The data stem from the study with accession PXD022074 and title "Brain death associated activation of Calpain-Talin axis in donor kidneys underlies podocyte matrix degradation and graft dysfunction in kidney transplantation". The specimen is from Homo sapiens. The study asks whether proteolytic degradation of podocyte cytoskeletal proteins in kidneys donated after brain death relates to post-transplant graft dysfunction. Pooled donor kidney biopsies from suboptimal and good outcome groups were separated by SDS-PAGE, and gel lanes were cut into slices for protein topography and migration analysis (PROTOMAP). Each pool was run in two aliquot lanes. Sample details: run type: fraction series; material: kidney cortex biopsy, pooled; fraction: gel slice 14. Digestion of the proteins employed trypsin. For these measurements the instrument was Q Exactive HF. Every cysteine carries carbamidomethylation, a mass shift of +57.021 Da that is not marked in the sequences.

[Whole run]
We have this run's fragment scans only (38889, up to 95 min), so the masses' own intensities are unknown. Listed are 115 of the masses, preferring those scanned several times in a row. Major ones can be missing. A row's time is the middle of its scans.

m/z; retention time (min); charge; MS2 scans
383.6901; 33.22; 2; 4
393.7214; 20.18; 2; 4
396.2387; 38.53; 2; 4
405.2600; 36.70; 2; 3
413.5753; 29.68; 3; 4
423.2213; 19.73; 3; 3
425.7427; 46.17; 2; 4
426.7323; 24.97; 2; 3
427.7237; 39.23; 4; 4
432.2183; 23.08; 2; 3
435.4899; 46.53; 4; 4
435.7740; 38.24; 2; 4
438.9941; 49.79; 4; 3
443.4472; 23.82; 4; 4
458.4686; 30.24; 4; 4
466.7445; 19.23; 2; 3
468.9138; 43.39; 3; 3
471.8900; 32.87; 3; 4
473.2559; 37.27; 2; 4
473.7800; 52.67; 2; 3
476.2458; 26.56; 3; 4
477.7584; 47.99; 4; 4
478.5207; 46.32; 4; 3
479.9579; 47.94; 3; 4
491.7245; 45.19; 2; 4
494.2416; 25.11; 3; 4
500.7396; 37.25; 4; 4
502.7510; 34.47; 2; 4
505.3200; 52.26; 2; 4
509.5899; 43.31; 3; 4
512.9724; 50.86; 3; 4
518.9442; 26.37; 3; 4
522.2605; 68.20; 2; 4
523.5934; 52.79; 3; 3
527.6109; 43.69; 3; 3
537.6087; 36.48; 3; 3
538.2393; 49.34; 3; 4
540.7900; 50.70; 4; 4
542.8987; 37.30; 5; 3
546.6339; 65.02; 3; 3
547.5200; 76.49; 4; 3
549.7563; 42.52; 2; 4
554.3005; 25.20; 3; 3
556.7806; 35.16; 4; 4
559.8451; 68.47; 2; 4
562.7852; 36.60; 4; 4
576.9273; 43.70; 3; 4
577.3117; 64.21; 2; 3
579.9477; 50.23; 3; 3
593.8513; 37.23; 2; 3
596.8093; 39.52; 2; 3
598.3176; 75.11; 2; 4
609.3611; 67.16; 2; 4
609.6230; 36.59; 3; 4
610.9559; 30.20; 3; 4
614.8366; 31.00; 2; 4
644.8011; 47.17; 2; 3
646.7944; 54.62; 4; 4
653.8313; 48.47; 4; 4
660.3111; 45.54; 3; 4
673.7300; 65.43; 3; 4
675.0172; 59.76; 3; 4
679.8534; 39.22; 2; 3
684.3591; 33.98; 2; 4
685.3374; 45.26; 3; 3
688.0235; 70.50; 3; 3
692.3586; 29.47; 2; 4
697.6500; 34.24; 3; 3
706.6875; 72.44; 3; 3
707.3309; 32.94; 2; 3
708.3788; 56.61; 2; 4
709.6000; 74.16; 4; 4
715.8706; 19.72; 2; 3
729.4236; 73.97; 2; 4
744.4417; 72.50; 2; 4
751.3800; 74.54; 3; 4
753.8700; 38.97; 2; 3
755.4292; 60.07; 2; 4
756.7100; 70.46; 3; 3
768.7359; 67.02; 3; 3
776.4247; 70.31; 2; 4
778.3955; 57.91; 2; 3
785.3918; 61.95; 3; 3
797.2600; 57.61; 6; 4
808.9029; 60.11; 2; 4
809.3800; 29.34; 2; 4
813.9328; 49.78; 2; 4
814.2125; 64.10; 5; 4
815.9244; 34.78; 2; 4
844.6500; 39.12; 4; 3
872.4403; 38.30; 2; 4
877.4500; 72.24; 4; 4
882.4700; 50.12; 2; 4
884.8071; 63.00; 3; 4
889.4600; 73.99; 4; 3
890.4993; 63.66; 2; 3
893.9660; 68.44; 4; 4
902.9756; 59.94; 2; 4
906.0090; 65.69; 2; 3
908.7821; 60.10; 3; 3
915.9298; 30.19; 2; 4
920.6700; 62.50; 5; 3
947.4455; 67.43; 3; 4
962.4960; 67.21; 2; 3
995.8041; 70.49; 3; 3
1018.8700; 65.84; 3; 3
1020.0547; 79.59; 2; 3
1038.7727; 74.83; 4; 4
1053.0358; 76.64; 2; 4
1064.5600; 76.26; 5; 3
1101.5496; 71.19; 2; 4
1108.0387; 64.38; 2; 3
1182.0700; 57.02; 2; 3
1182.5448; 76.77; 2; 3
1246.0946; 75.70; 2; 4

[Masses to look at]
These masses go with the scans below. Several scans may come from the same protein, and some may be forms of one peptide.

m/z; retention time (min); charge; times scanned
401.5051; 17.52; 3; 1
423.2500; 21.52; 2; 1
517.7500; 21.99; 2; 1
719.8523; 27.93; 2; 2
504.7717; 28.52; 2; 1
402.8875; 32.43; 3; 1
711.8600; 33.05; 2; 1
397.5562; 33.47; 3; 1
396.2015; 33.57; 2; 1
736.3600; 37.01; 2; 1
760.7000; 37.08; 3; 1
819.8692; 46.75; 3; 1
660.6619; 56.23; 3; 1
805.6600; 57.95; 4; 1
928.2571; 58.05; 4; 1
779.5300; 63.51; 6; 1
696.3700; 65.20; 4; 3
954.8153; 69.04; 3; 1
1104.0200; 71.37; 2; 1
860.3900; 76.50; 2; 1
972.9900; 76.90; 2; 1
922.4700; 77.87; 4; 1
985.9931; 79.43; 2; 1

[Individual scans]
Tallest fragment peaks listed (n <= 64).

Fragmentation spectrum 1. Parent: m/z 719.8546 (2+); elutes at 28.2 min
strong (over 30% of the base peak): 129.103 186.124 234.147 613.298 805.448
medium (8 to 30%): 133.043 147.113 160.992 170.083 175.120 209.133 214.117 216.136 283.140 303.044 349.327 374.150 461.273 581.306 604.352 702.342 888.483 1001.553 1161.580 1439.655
Leading candidate: NVCLM(+15.99)TDKNLSK
Chance of being right: 0.99
From: Hydroxyacid-oxoacid transhydrogenase, mitochondrial (ADHFE1, Q8IWW8)
Peaks accounted for: y1 = 147.113; y2 = 234.147; y4 = 461.273; y7 = 805.448; y10++ = 613.298; b2 = 214.117; b3 = 374.150; y1-H2O = 129.103; y2-H2O = 216.136; y8-CH4SO = 888.483; a2 = 186.124; immonium C(cam) = 133.043

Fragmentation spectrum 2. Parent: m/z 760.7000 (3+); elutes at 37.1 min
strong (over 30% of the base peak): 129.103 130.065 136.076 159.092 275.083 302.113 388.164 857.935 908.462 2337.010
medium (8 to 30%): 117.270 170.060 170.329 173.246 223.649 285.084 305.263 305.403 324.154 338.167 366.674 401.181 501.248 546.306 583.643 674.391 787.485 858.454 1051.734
Leading candidate: WDYTAQQDQELDIKKNER
Chance of being right: 0.90
From: Cytoplasmic protein NCK2 (NCK2, O43639)
Peaks accounted for: y4 = 546.306; y5 = 674.391; y6 = 787.485; y14++ = 857.935; y15++ = 908.462; b2 = 302.113; y3-NH3 = 401.181; immonium Y = 136.076; immonium W = 159.092

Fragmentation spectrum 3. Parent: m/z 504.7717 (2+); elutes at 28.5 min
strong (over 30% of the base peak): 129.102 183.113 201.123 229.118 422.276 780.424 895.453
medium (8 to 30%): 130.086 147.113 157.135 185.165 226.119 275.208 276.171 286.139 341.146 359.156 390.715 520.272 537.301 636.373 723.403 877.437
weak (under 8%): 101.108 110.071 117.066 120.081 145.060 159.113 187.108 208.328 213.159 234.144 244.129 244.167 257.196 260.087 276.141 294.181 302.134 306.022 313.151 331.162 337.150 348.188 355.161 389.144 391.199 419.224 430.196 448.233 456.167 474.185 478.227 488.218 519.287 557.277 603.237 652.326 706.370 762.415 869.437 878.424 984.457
Leading candidate: LDGSVDFKK
Chance of being right: 0.99
From: Fibrinogen gamma chain (FGG, P02679)
Peaks accounted for: y1 = 147.113; y2 = 275.208; y3 = 422.276; y4 = 537.301; y5 = 636.373; y6 = 723.403; y7 = 780.424; y7++ = 390.715; y8 = 895.453; y8++ = 448.233; b2 = 229.118; b3 = 286.139; y1-H2O = 129.102; y1-NH3 = 130.086; y2-H2O = 257.196; y4-H2O = 519.287; y4-NH3 = 520.272; y7-H2O = 762.415; y8-H2O = 877.437; y8-NH3 = 878.424; b4-H2O = 355.161; a2 = 201.123; internal GS-CO = 117.066; internal GS = 145.060; internal SV-CO = 159.113; internal SV = 187.108; internal GSV-H2O = 226.119; internal GSV = 244.129; internal DGS = 260.087; internal FK = 276.171; internal SVD = 302.134; internal DGSV = 359.156; internal DFK = 391.199; immonium K = 101.108; immonium F = 120.081

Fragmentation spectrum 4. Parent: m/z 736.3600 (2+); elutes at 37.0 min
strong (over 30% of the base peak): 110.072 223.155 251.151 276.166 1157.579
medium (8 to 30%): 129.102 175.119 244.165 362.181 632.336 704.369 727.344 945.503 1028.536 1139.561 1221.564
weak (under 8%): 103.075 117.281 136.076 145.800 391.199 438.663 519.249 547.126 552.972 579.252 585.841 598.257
Leading candidate: HLEM(+15.99)AEILGADTR
Chance of being right: 0.90
From: Hydroxyacid-oxoacid transhydrogenase, mitochondrial (ADHFE1, Q8IWW8)
Peaks accounted for: y1 = 175.119; y2 = 276.166; y3 = 391.199; y5 = 519.249; y6 = 632.336; y9 = 945.503; y11 = 1221.564; b2 = 251.151; b5 = 598.257; y10-CH4SO = 1028.536; y11-CH4SO = 1157.579; b3-H2O = 362.181; a2 = 223.155; precursor-CH4SO++ = 704.369; immonium H = 110.072

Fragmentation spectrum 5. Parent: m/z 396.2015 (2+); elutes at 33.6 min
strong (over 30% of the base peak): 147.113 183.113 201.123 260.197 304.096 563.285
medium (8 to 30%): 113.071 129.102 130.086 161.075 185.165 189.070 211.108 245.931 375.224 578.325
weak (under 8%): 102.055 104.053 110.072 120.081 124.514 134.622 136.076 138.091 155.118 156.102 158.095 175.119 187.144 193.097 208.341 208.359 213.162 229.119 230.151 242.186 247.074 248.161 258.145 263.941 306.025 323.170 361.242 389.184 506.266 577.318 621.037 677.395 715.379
Leading candidate: EVGMDLK
Chance of being right: 0.99
From: Hydroxyacid-oxoacid transhydrogenase, mitochondrial (ADHFE1, Q8IWW8)
Peaks accounted for: y1 = 147.113; y2 = 260.197; y3 = 375.224; y4 = 506.266; y5 = 563.285; b2 = 229.119; y1-H2O = 129.102; y1-NH3 = 130.086; y2-H2O = 242.186; y6-NH3++ = 323.170; b2-H2O = 211.108; a1 = 102.055; a2 = 201.123; a3 = 258.145; internal GM-CO = 161.075; internal GM = 189.070; internal MD = 247.074; internal GMD = 304.096; immonium M = 104.053

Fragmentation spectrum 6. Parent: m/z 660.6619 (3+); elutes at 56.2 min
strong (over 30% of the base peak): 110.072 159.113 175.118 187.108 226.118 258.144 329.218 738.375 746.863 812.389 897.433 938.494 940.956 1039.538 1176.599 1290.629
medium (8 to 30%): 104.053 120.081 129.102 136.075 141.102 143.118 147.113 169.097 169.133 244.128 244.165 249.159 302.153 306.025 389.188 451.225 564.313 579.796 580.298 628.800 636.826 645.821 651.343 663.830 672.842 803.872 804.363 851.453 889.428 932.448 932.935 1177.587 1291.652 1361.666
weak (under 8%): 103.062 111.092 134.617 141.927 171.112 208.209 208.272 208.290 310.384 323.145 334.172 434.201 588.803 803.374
Leading candidate: VSGLMMANHTSISSLFER
Chance of being right: 0.99
From: Tubulin gamma-1 chain (TUBG1, P23258)
Peaks accounted for: y1 = 175.118; y3 = 451.225; y3++ = 226.118; y4 = 564.313; y5 = 651.343; y6 = 738.375; y7 = 851.453; y8 = 938.494; y9 = 1039.538; y10 = 1176.599; y10++ = 588.803; y11 = 1290.629; y11++ = 645.821; y12 = 1361.666; y13++ = 746.863; y14++ = 812.389; y16++ = 897.433; y17++ = 940.956; b2 = 187.108; b3 = 244.128; b8 = 804.363; y3-NH3 = 434.201; y10-H2O++ = 579.796; y10-NH3++ = 580.298; y11-H2O++ = 636.826; y14-H2O++ = 803.374; y14-NH3++ = 803.872; y17-NH3++ = 932.448; b2-H2O = 169.097; a2 = 159.113; internal GL-CO = 143.118; internal GL = 171.112; internal SGL = 258.144; internal GLM = 302.153; internal ANH = 323.145; immonium M = 104.053; immonium H = 110.072; immonium F = 120.081

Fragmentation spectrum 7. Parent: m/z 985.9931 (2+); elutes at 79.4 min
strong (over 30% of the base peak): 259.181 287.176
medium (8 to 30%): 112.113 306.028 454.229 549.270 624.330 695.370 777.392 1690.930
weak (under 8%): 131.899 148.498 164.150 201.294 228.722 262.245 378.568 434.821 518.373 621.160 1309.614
Leading candidate: (+26.02)-FLFDLDVDDGLAAVGYSK
Chance of being right: 0.40
From: Hydroxyacid-oxoacid transhydrogenase, mitochondrial (ADHFE1, Q8IWW8), if the peptide is right
Peaks accounted for: y4 = 454.229; y6 = 624.330; y7 = 695.370; y13 = 1309.614; b2 = 287.176; b4 = 549.270; b6 = 777.392; a2 = 259.181

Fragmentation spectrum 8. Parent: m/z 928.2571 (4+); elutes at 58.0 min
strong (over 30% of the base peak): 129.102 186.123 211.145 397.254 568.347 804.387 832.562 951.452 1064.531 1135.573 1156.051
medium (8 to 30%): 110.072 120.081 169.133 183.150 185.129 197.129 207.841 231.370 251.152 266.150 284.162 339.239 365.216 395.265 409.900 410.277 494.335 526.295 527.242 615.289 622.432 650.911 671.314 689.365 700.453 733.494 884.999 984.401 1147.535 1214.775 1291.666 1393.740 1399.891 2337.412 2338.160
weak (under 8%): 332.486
Leading candidate: GKPVSVPLKPLIAVPTTSGTGSETTGVAIFDYEHLK
Chance of being right: 0.90
From: Hydroxyacid-oxoacid transhydrogenase, mitochondrial (ADHFE1, Q8IWW8)
Peaks accounted for: y3 = 397.254; y4 = 526.295; y5 = 689.365; y6 = 804.387; y7 = 951.452; y8 = 1064.531; y9 = 1135.573; y11 = 1291.666; y19+++ = 671.314; y22++ = 1156.051; b2 = 186.123; b6 = 568.347; b13++ = 650.911; b14 = 1399.891; b14++ = 700.453; y1-H2O = 129.102; y22-NH3++ = 1147.535; b3-NH3 = 266.150; b4-NH3 = 365.216; internal PV-CO = 169.133; internal PL-CO = 183.150; internal IA = 185.129; internal PV = 197.129; internal PL = 211.145; internal PVS = 284.162; internal PLK = 339.239; internal PLIA = 395.265; internal PLIAV = 494.335; immonium H = 110.072; immonium F = 120.081

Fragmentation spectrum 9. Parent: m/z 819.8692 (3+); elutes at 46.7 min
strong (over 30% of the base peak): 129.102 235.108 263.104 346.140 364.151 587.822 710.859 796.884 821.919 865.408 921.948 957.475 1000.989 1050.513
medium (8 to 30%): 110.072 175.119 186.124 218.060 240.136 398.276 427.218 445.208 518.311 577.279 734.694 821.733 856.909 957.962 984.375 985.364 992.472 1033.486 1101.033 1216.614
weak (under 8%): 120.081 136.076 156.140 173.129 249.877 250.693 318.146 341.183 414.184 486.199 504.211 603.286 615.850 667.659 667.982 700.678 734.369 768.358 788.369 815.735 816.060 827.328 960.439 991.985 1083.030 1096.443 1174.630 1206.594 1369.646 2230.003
Leading candidate: no reliable match

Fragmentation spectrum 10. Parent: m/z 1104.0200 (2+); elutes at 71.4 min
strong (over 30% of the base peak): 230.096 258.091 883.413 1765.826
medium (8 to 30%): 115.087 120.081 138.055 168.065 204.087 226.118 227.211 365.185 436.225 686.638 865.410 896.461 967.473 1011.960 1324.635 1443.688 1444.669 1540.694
Leading candidate: LAPCPQSEEDLAALFEASMK
Chance of being right: 0.90
From: Hydroxyacid-oxoacid transhydrogenase, mitochondrial (ADHFE1, Q8IWW8)
Peaks accounted for: y3 = 365.185; y4 = 436.225; y8 = 896.461; y9 = 967.473; y12 = 1324.635; y14 = 1540.694; y16 = 1765.826; y18++ = 1011.960; b8 = 883.413; internal PQ = 226.118; internal PC-CO = 230.096; internal PC = 258.091; immonium F = 120.081

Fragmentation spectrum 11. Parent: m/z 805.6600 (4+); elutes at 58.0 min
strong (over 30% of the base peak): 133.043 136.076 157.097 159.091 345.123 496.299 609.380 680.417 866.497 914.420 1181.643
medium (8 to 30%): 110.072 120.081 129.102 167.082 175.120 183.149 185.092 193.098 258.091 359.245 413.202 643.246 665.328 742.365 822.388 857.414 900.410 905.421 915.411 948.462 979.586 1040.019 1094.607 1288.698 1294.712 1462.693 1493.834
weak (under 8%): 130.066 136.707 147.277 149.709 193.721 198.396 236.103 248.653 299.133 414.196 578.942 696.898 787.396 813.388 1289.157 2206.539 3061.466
Leading candidate: SPCPSNPITRPAYQGSNPISDIWAIHALR picked at isotope +1
Chance of being right: 0.98
From: Hydroxyacid-oxoacid transhydrogenase, mitochondrial (ADHFE1, Q8IWW8)
Peaks accounted for: y1 = 175.120; y3 = 359.245; y4 = 496.299; y4++ = 248.653; y5 = 609.380; y6 = 680.417; y7 = 866.497; y8 = 979.586; y9 = 1094.607; y10 = 1181.643; y11 = 1294.712; y23++ = 1288.698; b2 = 185.092; b3 = 345.123; b6 = 643.246; b16++ = 857.414; b17++ = 914.420; b2-H2O = 167.082; b17-H2O++ = 905.421; a2 = 157.097; internal PC = 258.091; internal PSN = 299.133; internal PISD = 413.202; immonium H = 110.072; immonium C(cam) = 133.043; immonium Y = 136.076; immonium W = 159.091

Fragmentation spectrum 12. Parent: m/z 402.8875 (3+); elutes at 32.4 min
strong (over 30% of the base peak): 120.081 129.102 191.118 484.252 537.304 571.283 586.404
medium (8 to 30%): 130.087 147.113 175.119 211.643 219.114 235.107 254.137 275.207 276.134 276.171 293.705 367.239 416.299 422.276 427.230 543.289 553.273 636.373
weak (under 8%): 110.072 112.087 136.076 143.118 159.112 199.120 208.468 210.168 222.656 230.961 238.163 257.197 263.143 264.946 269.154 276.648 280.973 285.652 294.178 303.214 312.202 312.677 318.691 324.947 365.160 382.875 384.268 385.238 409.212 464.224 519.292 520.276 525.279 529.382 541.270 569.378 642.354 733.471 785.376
Relative to scan 3, the neutral mass is about 198.11 Da heavier. Shared peaks include that scan's y1, y2, y3, y4 and y5. Moved by the same mass: scan 3's b2 to 427.230 (b3 here), b3 to 484.252 (b4 here).
Leading candidate: (+42.01)-RLDGSVDFKK
Chance of being right: 0.85
From: Fibrinogen gamma chain (FGG, P02679)
Peaks accounted for: y1 = 147.113; y2 = 275.207; y3 = 422.276; y3++ = 211.643; y4 = 537.304; y4++ = 269.154; y5 = 636.373; y5++ = 318.691; b1 = 199.120; b2 = 312.202; b3 = 427.230; b4 = 484.252; b5 = 571.283; b7 = 785.376; y1-H2O = 129.102; y1-NH3 = 130.087; y2-H2O = 257.197; y4-H2O = 519.292; y4-NH3 = 520.276; b3-H2O = 409.212; b5-H2O = 553.273; a5 = 543.289; internal FK = 276.171; immonium R-NH3 = 112.087; immonium F = 120.081

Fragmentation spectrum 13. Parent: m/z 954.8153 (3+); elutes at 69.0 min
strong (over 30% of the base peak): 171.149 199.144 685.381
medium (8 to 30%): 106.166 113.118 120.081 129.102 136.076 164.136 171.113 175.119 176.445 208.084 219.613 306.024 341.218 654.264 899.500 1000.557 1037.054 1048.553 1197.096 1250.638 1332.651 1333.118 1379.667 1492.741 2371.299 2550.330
Leading candidate: VVANSGFDVLCHALESYTTLPYHLR
Chance of being right: 0.90
From: Hydroxyacid-oxoacid transhydrogenase, mitochondrial (ADHFE1, Q8IWW8)
Peaks accounted for: y1 = 175.119; y5 = 685.381; y7 = 899.500; y8 = 1000.557; y10 = 1250.638; y23++ = 1332.651; b2 = 199.144; a2 = 171.149; internal VA = 171.113; immonium F = 120.081; immonium Y = 136.076

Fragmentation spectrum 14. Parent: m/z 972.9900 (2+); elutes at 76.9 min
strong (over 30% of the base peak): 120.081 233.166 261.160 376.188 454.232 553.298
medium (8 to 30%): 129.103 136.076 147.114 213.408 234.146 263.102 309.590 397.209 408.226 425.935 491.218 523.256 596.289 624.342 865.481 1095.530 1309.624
Leading candidate: FLFDLDVDDGLAAVGYSK
Chance of being right: 0.90
From: Hydroxyacid-oxoacid transhydrogenase, mitochondrial (ADHFE1, Q8IWW8)
Peaks accounted for: y1 = 147.114; y2 = 234.146; y3 = 397.209; y4 = 454.232; y5 = 553.298; y6 = 624.342; y9 = 865.481; y11 = 1095.530; y13 = 1309.624; b2 = 261.160; b3 = 408.226; b4 = 523.256; y1-H2O = 129.103; a2 = 233.166; internal FD = 263.102; internal LFD = 376.188; internal FDLD = 491.218; immonium F = 120.081; immonium Y = 136.076

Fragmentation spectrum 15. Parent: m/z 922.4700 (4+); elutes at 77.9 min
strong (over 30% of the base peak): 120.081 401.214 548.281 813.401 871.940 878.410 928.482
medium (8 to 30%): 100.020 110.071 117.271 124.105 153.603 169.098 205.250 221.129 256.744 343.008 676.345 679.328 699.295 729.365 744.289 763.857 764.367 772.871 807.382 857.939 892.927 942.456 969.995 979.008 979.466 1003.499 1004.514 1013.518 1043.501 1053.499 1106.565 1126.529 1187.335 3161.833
Leading candidate: DYNVDHPLVPHGLSVVLTSPAVFTFTAQMFPER picked at isotope +2
Chance of being right: 0.90
From: Hydroxyacid-oxoacid transhydrogenase, mitochondrial (ADHFE1, Q8IWW8)
Peaks accounted for: y3 = 401.214; y4 = 548.281; y5 = 679.328; y6 = 807.382; y7 = 878.410; y8 = 979.466; y9 = 1126.529; b6 = 744.289; b9 = 1053.499; b13++ = 729.365; b14++ = 772.871; b16++ = 871.940; b17++ = 928.482; b18++ = 979.008; b21++ = 1106.565; b14-NH3++ = 764.367; b15-H2O++ = 813.401; b18-H2O++ = 969.995; b19-H2O++ = 1013.518; internal PA = 169.098; immonium H = 110.071; immonium F = 120.081

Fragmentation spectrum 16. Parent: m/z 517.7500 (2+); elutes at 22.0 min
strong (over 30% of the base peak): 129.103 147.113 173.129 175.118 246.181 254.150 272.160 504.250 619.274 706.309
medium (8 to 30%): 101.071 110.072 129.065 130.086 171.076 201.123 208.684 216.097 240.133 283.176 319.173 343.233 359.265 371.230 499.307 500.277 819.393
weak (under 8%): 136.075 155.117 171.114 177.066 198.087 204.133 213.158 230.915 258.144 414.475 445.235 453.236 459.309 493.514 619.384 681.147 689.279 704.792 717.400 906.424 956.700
Leading candidate: GASLSN(+0.98)GQGSR
Chance of being right: 0.99
From: Cytoplasmic protein NCK2 (NCK2, O43639)
Peaks accounted for: y1 = 175.118; y3 = 319.173; y5 = 504.250; y6 = 619.274; y7 = 706.309; y8 = 819.393; y9 = 906.424; b2 = 129.065; b3 = 216.097; y7-NH3 = 689.279; b3-H2O = 198.087; a2 = 101.071; internal SL-CO = 173.129; internal SL = 201.123; internal ASL-H2O = 254.150; internal ASL = 272.160

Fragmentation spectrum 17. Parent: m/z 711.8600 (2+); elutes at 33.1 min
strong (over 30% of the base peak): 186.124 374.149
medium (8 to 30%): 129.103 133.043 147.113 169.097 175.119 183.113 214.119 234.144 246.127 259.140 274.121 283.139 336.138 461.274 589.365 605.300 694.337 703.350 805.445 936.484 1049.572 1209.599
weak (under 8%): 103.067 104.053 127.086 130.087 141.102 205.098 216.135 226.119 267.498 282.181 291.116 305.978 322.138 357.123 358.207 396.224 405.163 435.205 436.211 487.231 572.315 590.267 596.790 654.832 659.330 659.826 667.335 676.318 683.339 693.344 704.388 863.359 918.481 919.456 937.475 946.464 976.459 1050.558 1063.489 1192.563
Against scan 1, this peptide measures about 15.99 Da lighter. The peaks in common include that scan's b2, b3, y1, y2, y4 and y7. Moved by the same mass, divided by the ion's charge: scan 1's y10++ to 605.300.
Leading candidate: NVCLMTDKNLSK
Chance of being right: 0.99
From: Hydroxyacid-oxoacid transhydrogenase, mitochondrial (ADHFE1, Q8IWW8)
Peaks accounted for: y1 = 147.113; y2 = 234.144; y4 = 461.274; y5 = 589.365; y6 = 704.388; y7 = 805.445; y8 = 936.484; y9 = 1049.572; y10 = 1209.599; y10++ = 605.300; y11++ = 654.832; b2 = 214.119; b3 = 374.149; b4 = 487.231; y1-H2O = 129.103; y1-NH3 = 130.087; y2-H2O = 216.135; y8-H2O = 918.481; y8-NH3 = 919.456; y10-NH3 = 1192.563; y10-NH3++ = 596.790; b3-NH3 = 357.123; a2 = 186.124; precursor-NH3++ = 703.350; internal CL-CO = 246.127; internal CL = 274.121; internal CLM = 405.163; immonium M = 104.053; immonium C(cam) = 133.043

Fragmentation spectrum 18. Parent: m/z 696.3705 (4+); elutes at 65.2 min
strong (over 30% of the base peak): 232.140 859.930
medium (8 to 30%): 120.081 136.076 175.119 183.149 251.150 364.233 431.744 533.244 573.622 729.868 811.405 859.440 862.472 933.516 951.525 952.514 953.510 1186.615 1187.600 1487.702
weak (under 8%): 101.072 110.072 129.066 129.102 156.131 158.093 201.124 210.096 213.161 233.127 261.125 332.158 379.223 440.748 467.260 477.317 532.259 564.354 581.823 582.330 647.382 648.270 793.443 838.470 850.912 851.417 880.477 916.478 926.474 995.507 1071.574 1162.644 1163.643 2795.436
Leading candidate: IHLISTQSAIPYALRVELEDWN(+0.98)GR
Chance of being right: 0.99
From: Fibrinogen gamma chain (FGG, P02679)
Peaks accounted for: y1 = 175.119; y2 = 232.140; y4 = 533.244; y5 = 648.270; y12++ = 729.868; y13++ = 811.405; y14++ = 859.930; y14+++ = 573.622; y15++ = 916.478; y17++ = 995.507; b2 = 251.150; b3 = 364.233; b4 = 477.317; b5 = 564.354; b7 = 793.443; b8 = 880.477; b8++ = 440.748; b9 = 951.525; y1-NH3 = 158.093; y14-H2O++ = 850.912; y14-NH3++ = 851.417; b6-H2O = 647.382; b8-H2O = 862.472; b8-H2O++ = 431.744; b9-H2O = 933.516; b9-H2O++ = 467.260; internal IS = 201.124; internal PY-CO = 233.127; internal PY = 261.125; internal PYA = 332.158; immonium Q = 101.072; immonium H = 110.072; immonium Y = 136.076

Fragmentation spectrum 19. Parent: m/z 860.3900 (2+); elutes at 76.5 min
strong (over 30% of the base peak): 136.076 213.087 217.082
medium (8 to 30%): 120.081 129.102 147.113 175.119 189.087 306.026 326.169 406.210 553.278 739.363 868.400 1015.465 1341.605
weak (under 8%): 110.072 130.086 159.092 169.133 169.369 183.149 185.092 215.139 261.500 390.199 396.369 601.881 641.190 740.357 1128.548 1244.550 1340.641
Leading candidate: SEYPDLFEWFCVK
Chance of being right: 0.99
From: Protein disulfide isomerase CRELD2 (CRELD2, Q6UXH1)
Peaks accounted for: y1 = 147.113; y3 = 406.210; y4 = 553.278; y5 = 739.363; y6 = 868.400; y7 = 1015.465; y8 = 1128.548; y10 = 1340.641; b2 = 217.082; y1-H2O = 129.102; y1-NH3 = 130.086; a2 = 189.087; internal PD-CO = 185.092; internal PD = 213.087; internal PDL = 326.169; internal LFE = 390.199; immonium F = 120.081; immonium Y = 136.076; immonium W = 159.092

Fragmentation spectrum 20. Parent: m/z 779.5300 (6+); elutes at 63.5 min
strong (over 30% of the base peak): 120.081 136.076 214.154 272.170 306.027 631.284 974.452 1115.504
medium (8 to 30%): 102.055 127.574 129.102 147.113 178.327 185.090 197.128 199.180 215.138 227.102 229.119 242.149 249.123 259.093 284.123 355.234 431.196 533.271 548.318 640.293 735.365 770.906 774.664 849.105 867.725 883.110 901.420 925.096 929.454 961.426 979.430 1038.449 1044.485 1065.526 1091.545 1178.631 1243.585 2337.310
Leading candidate: QLCAEHGISPEGIVEEFATEGTDRKDVFFYQADDEHYIPR picked at isotope +3
Chance of being right: 0.80
Other possibilities: QLCAEHGISPEGIVEEFATEGTDRKDVFFYQ(+0.98)ADDEHYIPR picked at isotope +2, 0.05
From: Tubulin gamma-1 chain (TUBG1, P23258) (or a close relative)
Peaks accounted for, taking the likeliest candidate: y2 = 272.170; y4 = 548.318; y7 = 929.454; y8 = 1044.485; y9 = 1115.504; y10 = 1243.585; y21+++ = 867.725; y22+++ = 901.420; y23+++ = 925.096; b2 = 242.149; b12++ = 640.293; b9-NH3 = 979.430; b12-H2O++ = 631.284; a2 = 214.154; internal SP = 185.090; internal PE = 227.102; internal VE = 229.119; internal EE = 259.093; internal PEG = 284.123; immonium E = 102.055; immonium F = 120.081; immonium Y = 136.076

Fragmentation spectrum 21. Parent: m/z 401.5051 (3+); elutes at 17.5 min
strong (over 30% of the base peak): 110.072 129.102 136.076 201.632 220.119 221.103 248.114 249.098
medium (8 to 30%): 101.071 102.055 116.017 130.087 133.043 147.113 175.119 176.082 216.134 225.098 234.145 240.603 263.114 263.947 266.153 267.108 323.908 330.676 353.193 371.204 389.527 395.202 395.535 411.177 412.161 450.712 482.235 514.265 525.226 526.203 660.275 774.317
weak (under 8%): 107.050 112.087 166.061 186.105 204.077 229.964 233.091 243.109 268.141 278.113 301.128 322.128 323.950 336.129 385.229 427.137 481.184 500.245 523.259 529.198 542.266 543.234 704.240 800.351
Leading candidate: QHYNCEHSK
Chance of being right: 0.99
From: Serpin H1 (SERPINH1, P50454)
Peaks accounted for: y1 = 147.113; y2 = 234.145; y3 = 371.204; y3++ = 186.105; y4 = 500.245; y5 = 660.275; y6 = 774.317; b4 = 543.234; y1-H2O = 129.102; y1-NH3 = 130.087; y2-H2O = 216.134; y3-H2O = 353.193; y4-H2O = 482.235; y5-NH3++ = 322.128; b2-H2O = 248.114; b2-NH3 = 249.098; b3-H2O = 411.177; b3-NH3 = 412.161; b4-H2O = 525.226; b4-NH3 = 526.203; b4-H2O++ = 263.114; a1 = 101.071; internal HS = 225.098; internal EH = 267.108; internal YN = 278.113; internal HY = 301.128; internal CEH = 427.137; immonium E = 102.055; immonium H = 110.072; immonium C(cam) = 133.043; immonium Y = 136.076

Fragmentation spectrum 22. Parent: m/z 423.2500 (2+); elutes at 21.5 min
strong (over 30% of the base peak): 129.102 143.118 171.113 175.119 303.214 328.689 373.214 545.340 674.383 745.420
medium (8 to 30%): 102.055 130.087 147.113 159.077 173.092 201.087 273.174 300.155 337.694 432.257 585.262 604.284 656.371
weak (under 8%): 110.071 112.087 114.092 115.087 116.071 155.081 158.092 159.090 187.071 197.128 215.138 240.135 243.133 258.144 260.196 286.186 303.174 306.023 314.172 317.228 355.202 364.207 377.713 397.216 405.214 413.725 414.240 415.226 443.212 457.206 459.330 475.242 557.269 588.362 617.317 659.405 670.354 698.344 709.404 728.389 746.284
Leading candidate: VAELEKR picked at isotope +1
Chance of being right: 0.90
Other possibilities: IGSREKR, 0.10
From: Dynactin subunit 2 (DCTN2, Q13561)
Peaks accounted for, taking the likeliest candidate: y1 = 175.119; y2 = 303.214; y3 = 432.257; y4 = 545.340; y4++ = 273.174; y5 = 674.383; y5++ = 337.694; y6 = 745.420; y6++ = 373.214; b2 = 171.113; b3 = 300.155; y1-NH3 = 158.092; y2-NH3 = 286.186; y3-NH3 = 415.226; y5-H2O = 656.371; y5-H2O++ = 328.689; y6-NH3 = 728.389; y6-H2O++ = 364.207; a2 = 143.118; internal AE-CO = 173.092; internal AE = 201.087; internal EL-CO = 215.138; internal EK-H2O = 240.135; internal EL = 243.133; internal EK = 258.144; internal AEL = 314.172; internal AELE = 443.212; immonium E = 102.055; immonium R-NH3 = 112.087

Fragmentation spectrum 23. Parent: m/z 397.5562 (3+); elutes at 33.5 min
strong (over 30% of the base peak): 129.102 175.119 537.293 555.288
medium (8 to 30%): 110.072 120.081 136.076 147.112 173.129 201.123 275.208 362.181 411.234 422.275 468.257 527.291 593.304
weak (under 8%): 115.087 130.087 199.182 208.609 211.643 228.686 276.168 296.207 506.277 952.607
Against scan 12, this peptide measures about 15.99 Da lighter. Shared peaks include scan 12's y1, y2, y3, y3++ and y4. Moved by the same mass: scan 12's b2 to 296.207, b3 to 411.234, b4 to 468.257, b5 to 555.288.
Leading candidate: (+26.02)-RLDGSVDFKK
Chance of being right: 0.85
From: Fibrinogen gamma chain (FGG, P02679)
Peaks accounted for: y1 = 147.112; y2 = 275.208; y3 = 422.275; y3++ = 211.643; y4 = 537.293; b2 = 296.207; b3 = 411.234; b4 = 468.257; b5 = 555.288; y1-H2O = 129.102; y1-NH3 = 130.087; a5 = 527.291; internal FK = 276.168; immonium F = 120.081

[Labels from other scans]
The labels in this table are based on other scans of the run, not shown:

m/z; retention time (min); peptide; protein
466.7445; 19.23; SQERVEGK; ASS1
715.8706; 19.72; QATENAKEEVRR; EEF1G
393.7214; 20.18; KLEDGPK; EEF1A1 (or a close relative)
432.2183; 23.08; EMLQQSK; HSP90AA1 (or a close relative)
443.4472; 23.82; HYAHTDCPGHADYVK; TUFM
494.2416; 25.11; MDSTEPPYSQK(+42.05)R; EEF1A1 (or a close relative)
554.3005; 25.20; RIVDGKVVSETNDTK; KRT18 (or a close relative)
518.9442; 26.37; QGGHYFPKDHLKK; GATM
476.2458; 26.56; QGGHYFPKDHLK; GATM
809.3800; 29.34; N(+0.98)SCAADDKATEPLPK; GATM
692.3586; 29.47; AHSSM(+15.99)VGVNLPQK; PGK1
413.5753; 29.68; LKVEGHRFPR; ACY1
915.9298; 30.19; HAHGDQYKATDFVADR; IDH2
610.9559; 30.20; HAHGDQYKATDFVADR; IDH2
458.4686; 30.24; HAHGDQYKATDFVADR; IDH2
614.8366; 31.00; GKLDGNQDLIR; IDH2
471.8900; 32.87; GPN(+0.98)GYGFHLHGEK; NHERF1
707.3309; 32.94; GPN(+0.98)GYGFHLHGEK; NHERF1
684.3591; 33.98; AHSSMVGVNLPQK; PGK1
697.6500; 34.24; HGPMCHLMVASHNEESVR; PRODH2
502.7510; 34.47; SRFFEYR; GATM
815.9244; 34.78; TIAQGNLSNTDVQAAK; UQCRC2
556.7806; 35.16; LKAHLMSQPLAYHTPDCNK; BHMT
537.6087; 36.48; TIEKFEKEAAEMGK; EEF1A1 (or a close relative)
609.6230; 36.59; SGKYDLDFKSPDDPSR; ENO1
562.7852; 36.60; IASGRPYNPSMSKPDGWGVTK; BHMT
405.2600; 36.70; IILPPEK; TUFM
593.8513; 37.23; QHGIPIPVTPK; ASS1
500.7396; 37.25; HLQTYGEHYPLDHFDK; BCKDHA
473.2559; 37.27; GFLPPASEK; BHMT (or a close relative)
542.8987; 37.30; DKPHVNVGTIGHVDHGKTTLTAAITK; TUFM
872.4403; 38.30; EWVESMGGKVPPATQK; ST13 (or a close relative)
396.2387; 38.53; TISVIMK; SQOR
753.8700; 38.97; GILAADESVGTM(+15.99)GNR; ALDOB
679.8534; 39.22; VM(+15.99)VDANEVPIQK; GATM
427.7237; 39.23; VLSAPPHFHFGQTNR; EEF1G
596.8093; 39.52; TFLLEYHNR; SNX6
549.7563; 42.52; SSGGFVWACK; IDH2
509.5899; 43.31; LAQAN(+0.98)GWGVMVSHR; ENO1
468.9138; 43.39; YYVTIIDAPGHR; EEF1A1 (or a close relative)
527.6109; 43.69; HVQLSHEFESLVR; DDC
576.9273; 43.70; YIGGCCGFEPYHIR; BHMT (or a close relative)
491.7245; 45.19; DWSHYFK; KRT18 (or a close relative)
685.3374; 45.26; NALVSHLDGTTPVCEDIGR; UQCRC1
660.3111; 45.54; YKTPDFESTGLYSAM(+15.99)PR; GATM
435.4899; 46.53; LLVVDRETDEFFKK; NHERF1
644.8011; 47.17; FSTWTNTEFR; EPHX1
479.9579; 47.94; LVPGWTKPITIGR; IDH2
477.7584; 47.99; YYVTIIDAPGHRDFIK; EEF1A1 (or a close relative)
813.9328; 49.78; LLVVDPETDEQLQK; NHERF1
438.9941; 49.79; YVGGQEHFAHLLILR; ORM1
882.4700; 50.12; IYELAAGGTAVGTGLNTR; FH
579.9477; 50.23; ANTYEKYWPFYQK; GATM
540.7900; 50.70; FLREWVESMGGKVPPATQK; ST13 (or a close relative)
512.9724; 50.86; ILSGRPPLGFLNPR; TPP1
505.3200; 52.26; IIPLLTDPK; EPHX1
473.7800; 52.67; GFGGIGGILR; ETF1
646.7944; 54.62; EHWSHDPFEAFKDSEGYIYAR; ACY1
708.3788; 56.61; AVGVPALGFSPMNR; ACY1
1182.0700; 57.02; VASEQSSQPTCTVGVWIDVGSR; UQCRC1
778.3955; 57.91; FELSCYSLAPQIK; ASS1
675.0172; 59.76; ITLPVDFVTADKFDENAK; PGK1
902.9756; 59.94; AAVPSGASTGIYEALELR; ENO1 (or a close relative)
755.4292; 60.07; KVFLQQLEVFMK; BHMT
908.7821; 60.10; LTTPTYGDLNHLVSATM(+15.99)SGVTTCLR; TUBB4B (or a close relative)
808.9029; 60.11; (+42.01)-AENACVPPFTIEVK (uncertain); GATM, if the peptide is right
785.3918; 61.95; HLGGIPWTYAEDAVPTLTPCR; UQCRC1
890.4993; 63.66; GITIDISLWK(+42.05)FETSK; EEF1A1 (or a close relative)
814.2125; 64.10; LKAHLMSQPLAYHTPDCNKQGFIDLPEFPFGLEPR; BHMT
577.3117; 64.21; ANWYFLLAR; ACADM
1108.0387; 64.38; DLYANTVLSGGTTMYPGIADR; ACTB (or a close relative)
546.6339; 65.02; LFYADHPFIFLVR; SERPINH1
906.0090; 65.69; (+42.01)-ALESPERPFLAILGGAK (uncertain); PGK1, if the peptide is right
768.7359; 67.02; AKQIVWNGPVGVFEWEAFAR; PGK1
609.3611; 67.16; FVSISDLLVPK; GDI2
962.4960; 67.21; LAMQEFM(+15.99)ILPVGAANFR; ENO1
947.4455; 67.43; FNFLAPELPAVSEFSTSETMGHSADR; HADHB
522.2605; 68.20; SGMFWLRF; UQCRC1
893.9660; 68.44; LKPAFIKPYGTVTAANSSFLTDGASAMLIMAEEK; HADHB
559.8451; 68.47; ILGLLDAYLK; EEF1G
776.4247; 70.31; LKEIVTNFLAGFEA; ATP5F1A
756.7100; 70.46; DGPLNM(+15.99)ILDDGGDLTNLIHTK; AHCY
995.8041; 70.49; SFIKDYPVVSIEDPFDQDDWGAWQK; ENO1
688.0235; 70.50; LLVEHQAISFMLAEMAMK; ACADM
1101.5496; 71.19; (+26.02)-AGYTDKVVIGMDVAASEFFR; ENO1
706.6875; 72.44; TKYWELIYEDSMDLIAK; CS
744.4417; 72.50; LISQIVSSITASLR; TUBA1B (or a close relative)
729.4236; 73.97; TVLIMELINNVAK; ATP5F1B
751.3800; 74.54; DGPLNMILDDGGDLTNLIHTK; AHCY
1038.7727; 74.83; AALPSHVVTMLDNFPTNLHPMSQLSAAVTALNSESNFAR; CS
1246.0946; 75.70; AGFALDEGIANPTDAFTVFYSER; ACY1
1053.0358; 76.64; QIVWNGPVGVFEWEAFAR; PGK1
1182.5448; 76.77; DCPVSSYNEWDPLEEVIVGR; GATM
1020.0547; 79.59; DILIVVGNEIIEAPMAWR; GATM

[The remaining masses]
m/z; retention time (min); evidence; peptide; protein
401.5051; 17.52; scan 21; QHYNCEHSK; SERPINH1
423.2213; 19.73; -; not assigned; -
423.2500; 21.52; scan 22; VAELEKR picked at isotope +1; DCTN2
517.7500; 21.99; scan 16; GASLSN(+0.98)GQGSR; NCK2
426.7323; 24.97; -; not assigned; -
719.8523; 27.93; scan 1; NVCLM(+15.99)TDKNLSK; ADHFE1
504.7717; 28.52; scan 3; LDGSVDFKK; FGG
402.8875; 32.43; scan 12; (+42.01)-RLDGSVDFKK; FGG
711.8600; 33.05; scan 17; NVCLMTDKNLSK; ADHFE1
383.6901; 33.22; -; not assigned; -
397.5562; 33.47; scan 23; (+26.02)-RLDGSVDFKK; FGG
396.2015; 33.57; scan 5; EVGMDLK; ADHFE1
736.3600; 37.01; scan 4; HLEM(+15.99)AEILGADTR; ADHFE1
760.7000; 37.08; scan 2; WDYTAQQDQELDIKKNER; NCK2
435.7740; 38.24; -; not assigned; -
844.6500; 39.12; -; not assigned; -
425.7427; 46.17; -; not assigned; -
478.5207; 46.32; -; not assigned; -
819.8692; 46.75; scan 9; not assigned; -
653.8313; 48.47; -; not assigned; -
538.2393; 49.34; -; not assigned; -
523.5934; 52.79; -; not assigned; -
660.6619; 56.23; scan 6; VSGLMMANHTSISSLFER; TUBG1
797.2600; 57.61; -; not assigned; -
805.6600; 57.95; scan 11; SPCPSNPITRPAYQGSNPISDIWAIHALR picked at isotope +1; ADHFE1
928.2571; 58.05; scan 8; GKPVSVPLKPLIAVPTTSGTGSETTGVAIFDYEHLK; ADHFE1
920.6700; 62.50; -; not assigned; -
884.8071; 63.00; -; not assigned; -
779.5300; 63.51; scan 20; QLCAEHGISPEGIVEEFATEGTDRKDVFFYQADDEHYIPR picked at isotope +3 (uncertain); TUBG1 (or a close relative)
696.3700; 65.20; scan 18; IHLISTQSAIPYALRVELEDWN(+0.98)GR; FGG
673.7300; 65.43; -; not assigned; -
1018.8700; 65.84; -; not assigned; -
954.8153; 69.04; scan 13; VVANSGFDVLCHALESYTTLPYHLR; ADHFE1
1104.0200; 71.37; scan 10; LAPCPQSEEDLAALFEASMK; ADHFE1
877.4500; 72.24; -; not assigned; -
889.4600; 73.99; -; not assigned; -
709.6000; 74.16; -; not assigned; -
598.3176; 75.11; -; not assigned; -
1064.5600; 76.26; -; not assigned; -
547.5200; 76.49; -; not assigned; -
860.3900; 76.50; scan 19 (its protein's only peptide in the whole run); SEYPDLFEWFCVK; CRELD2 (rests on one peptide)
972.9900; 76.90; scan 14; FLFDLDVDDGLAAVGYSK; ADHFE1
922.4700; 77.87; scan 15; DYNVDHPLVPHGLSVVLTSPAVFTFTAQMFPER picked at isotope +2; ADHFE1
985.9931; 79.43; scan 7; (+26.02)-FLFDLDVDDGLAAVGYSK (only a guess); ADHFE1, if the peptide is right

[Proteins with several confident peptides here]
- Scans 1, 4, 5, 8, 10, 11, 13, 14, 15 and 17: 9 peptides of Hydroxyacid-oxoacid transhydrogenase, mitochondrial (ADHFE1, Q8IWW8). These scans cover residues 63-69, 75-86, 171-206, 235-288, 347-392, 410-427 and 446-465 of its 467 residues. Scan 7 may belong here too.
- Scans 2 and 16: 2 peptides of Cytoplasmic protein NCK2 (NCK2, O43639). These scans cover residues 11-28 and 185-195 of its 380 residues.
- Scans 3, 12, 18 and 23: 3 peptides of Fibrinogen gamma chain (FGG, P02679). These scans cover residues 223-232 and 259-282 of its 453 residues.
- Scans 6 and 20: 2 peptides of Tubulin gamma-1 chain (TUBG1, P23258). These scans cover residues 24-63 and 373-390 of its 451 residues. 1 of the peptides could also come from a close relative.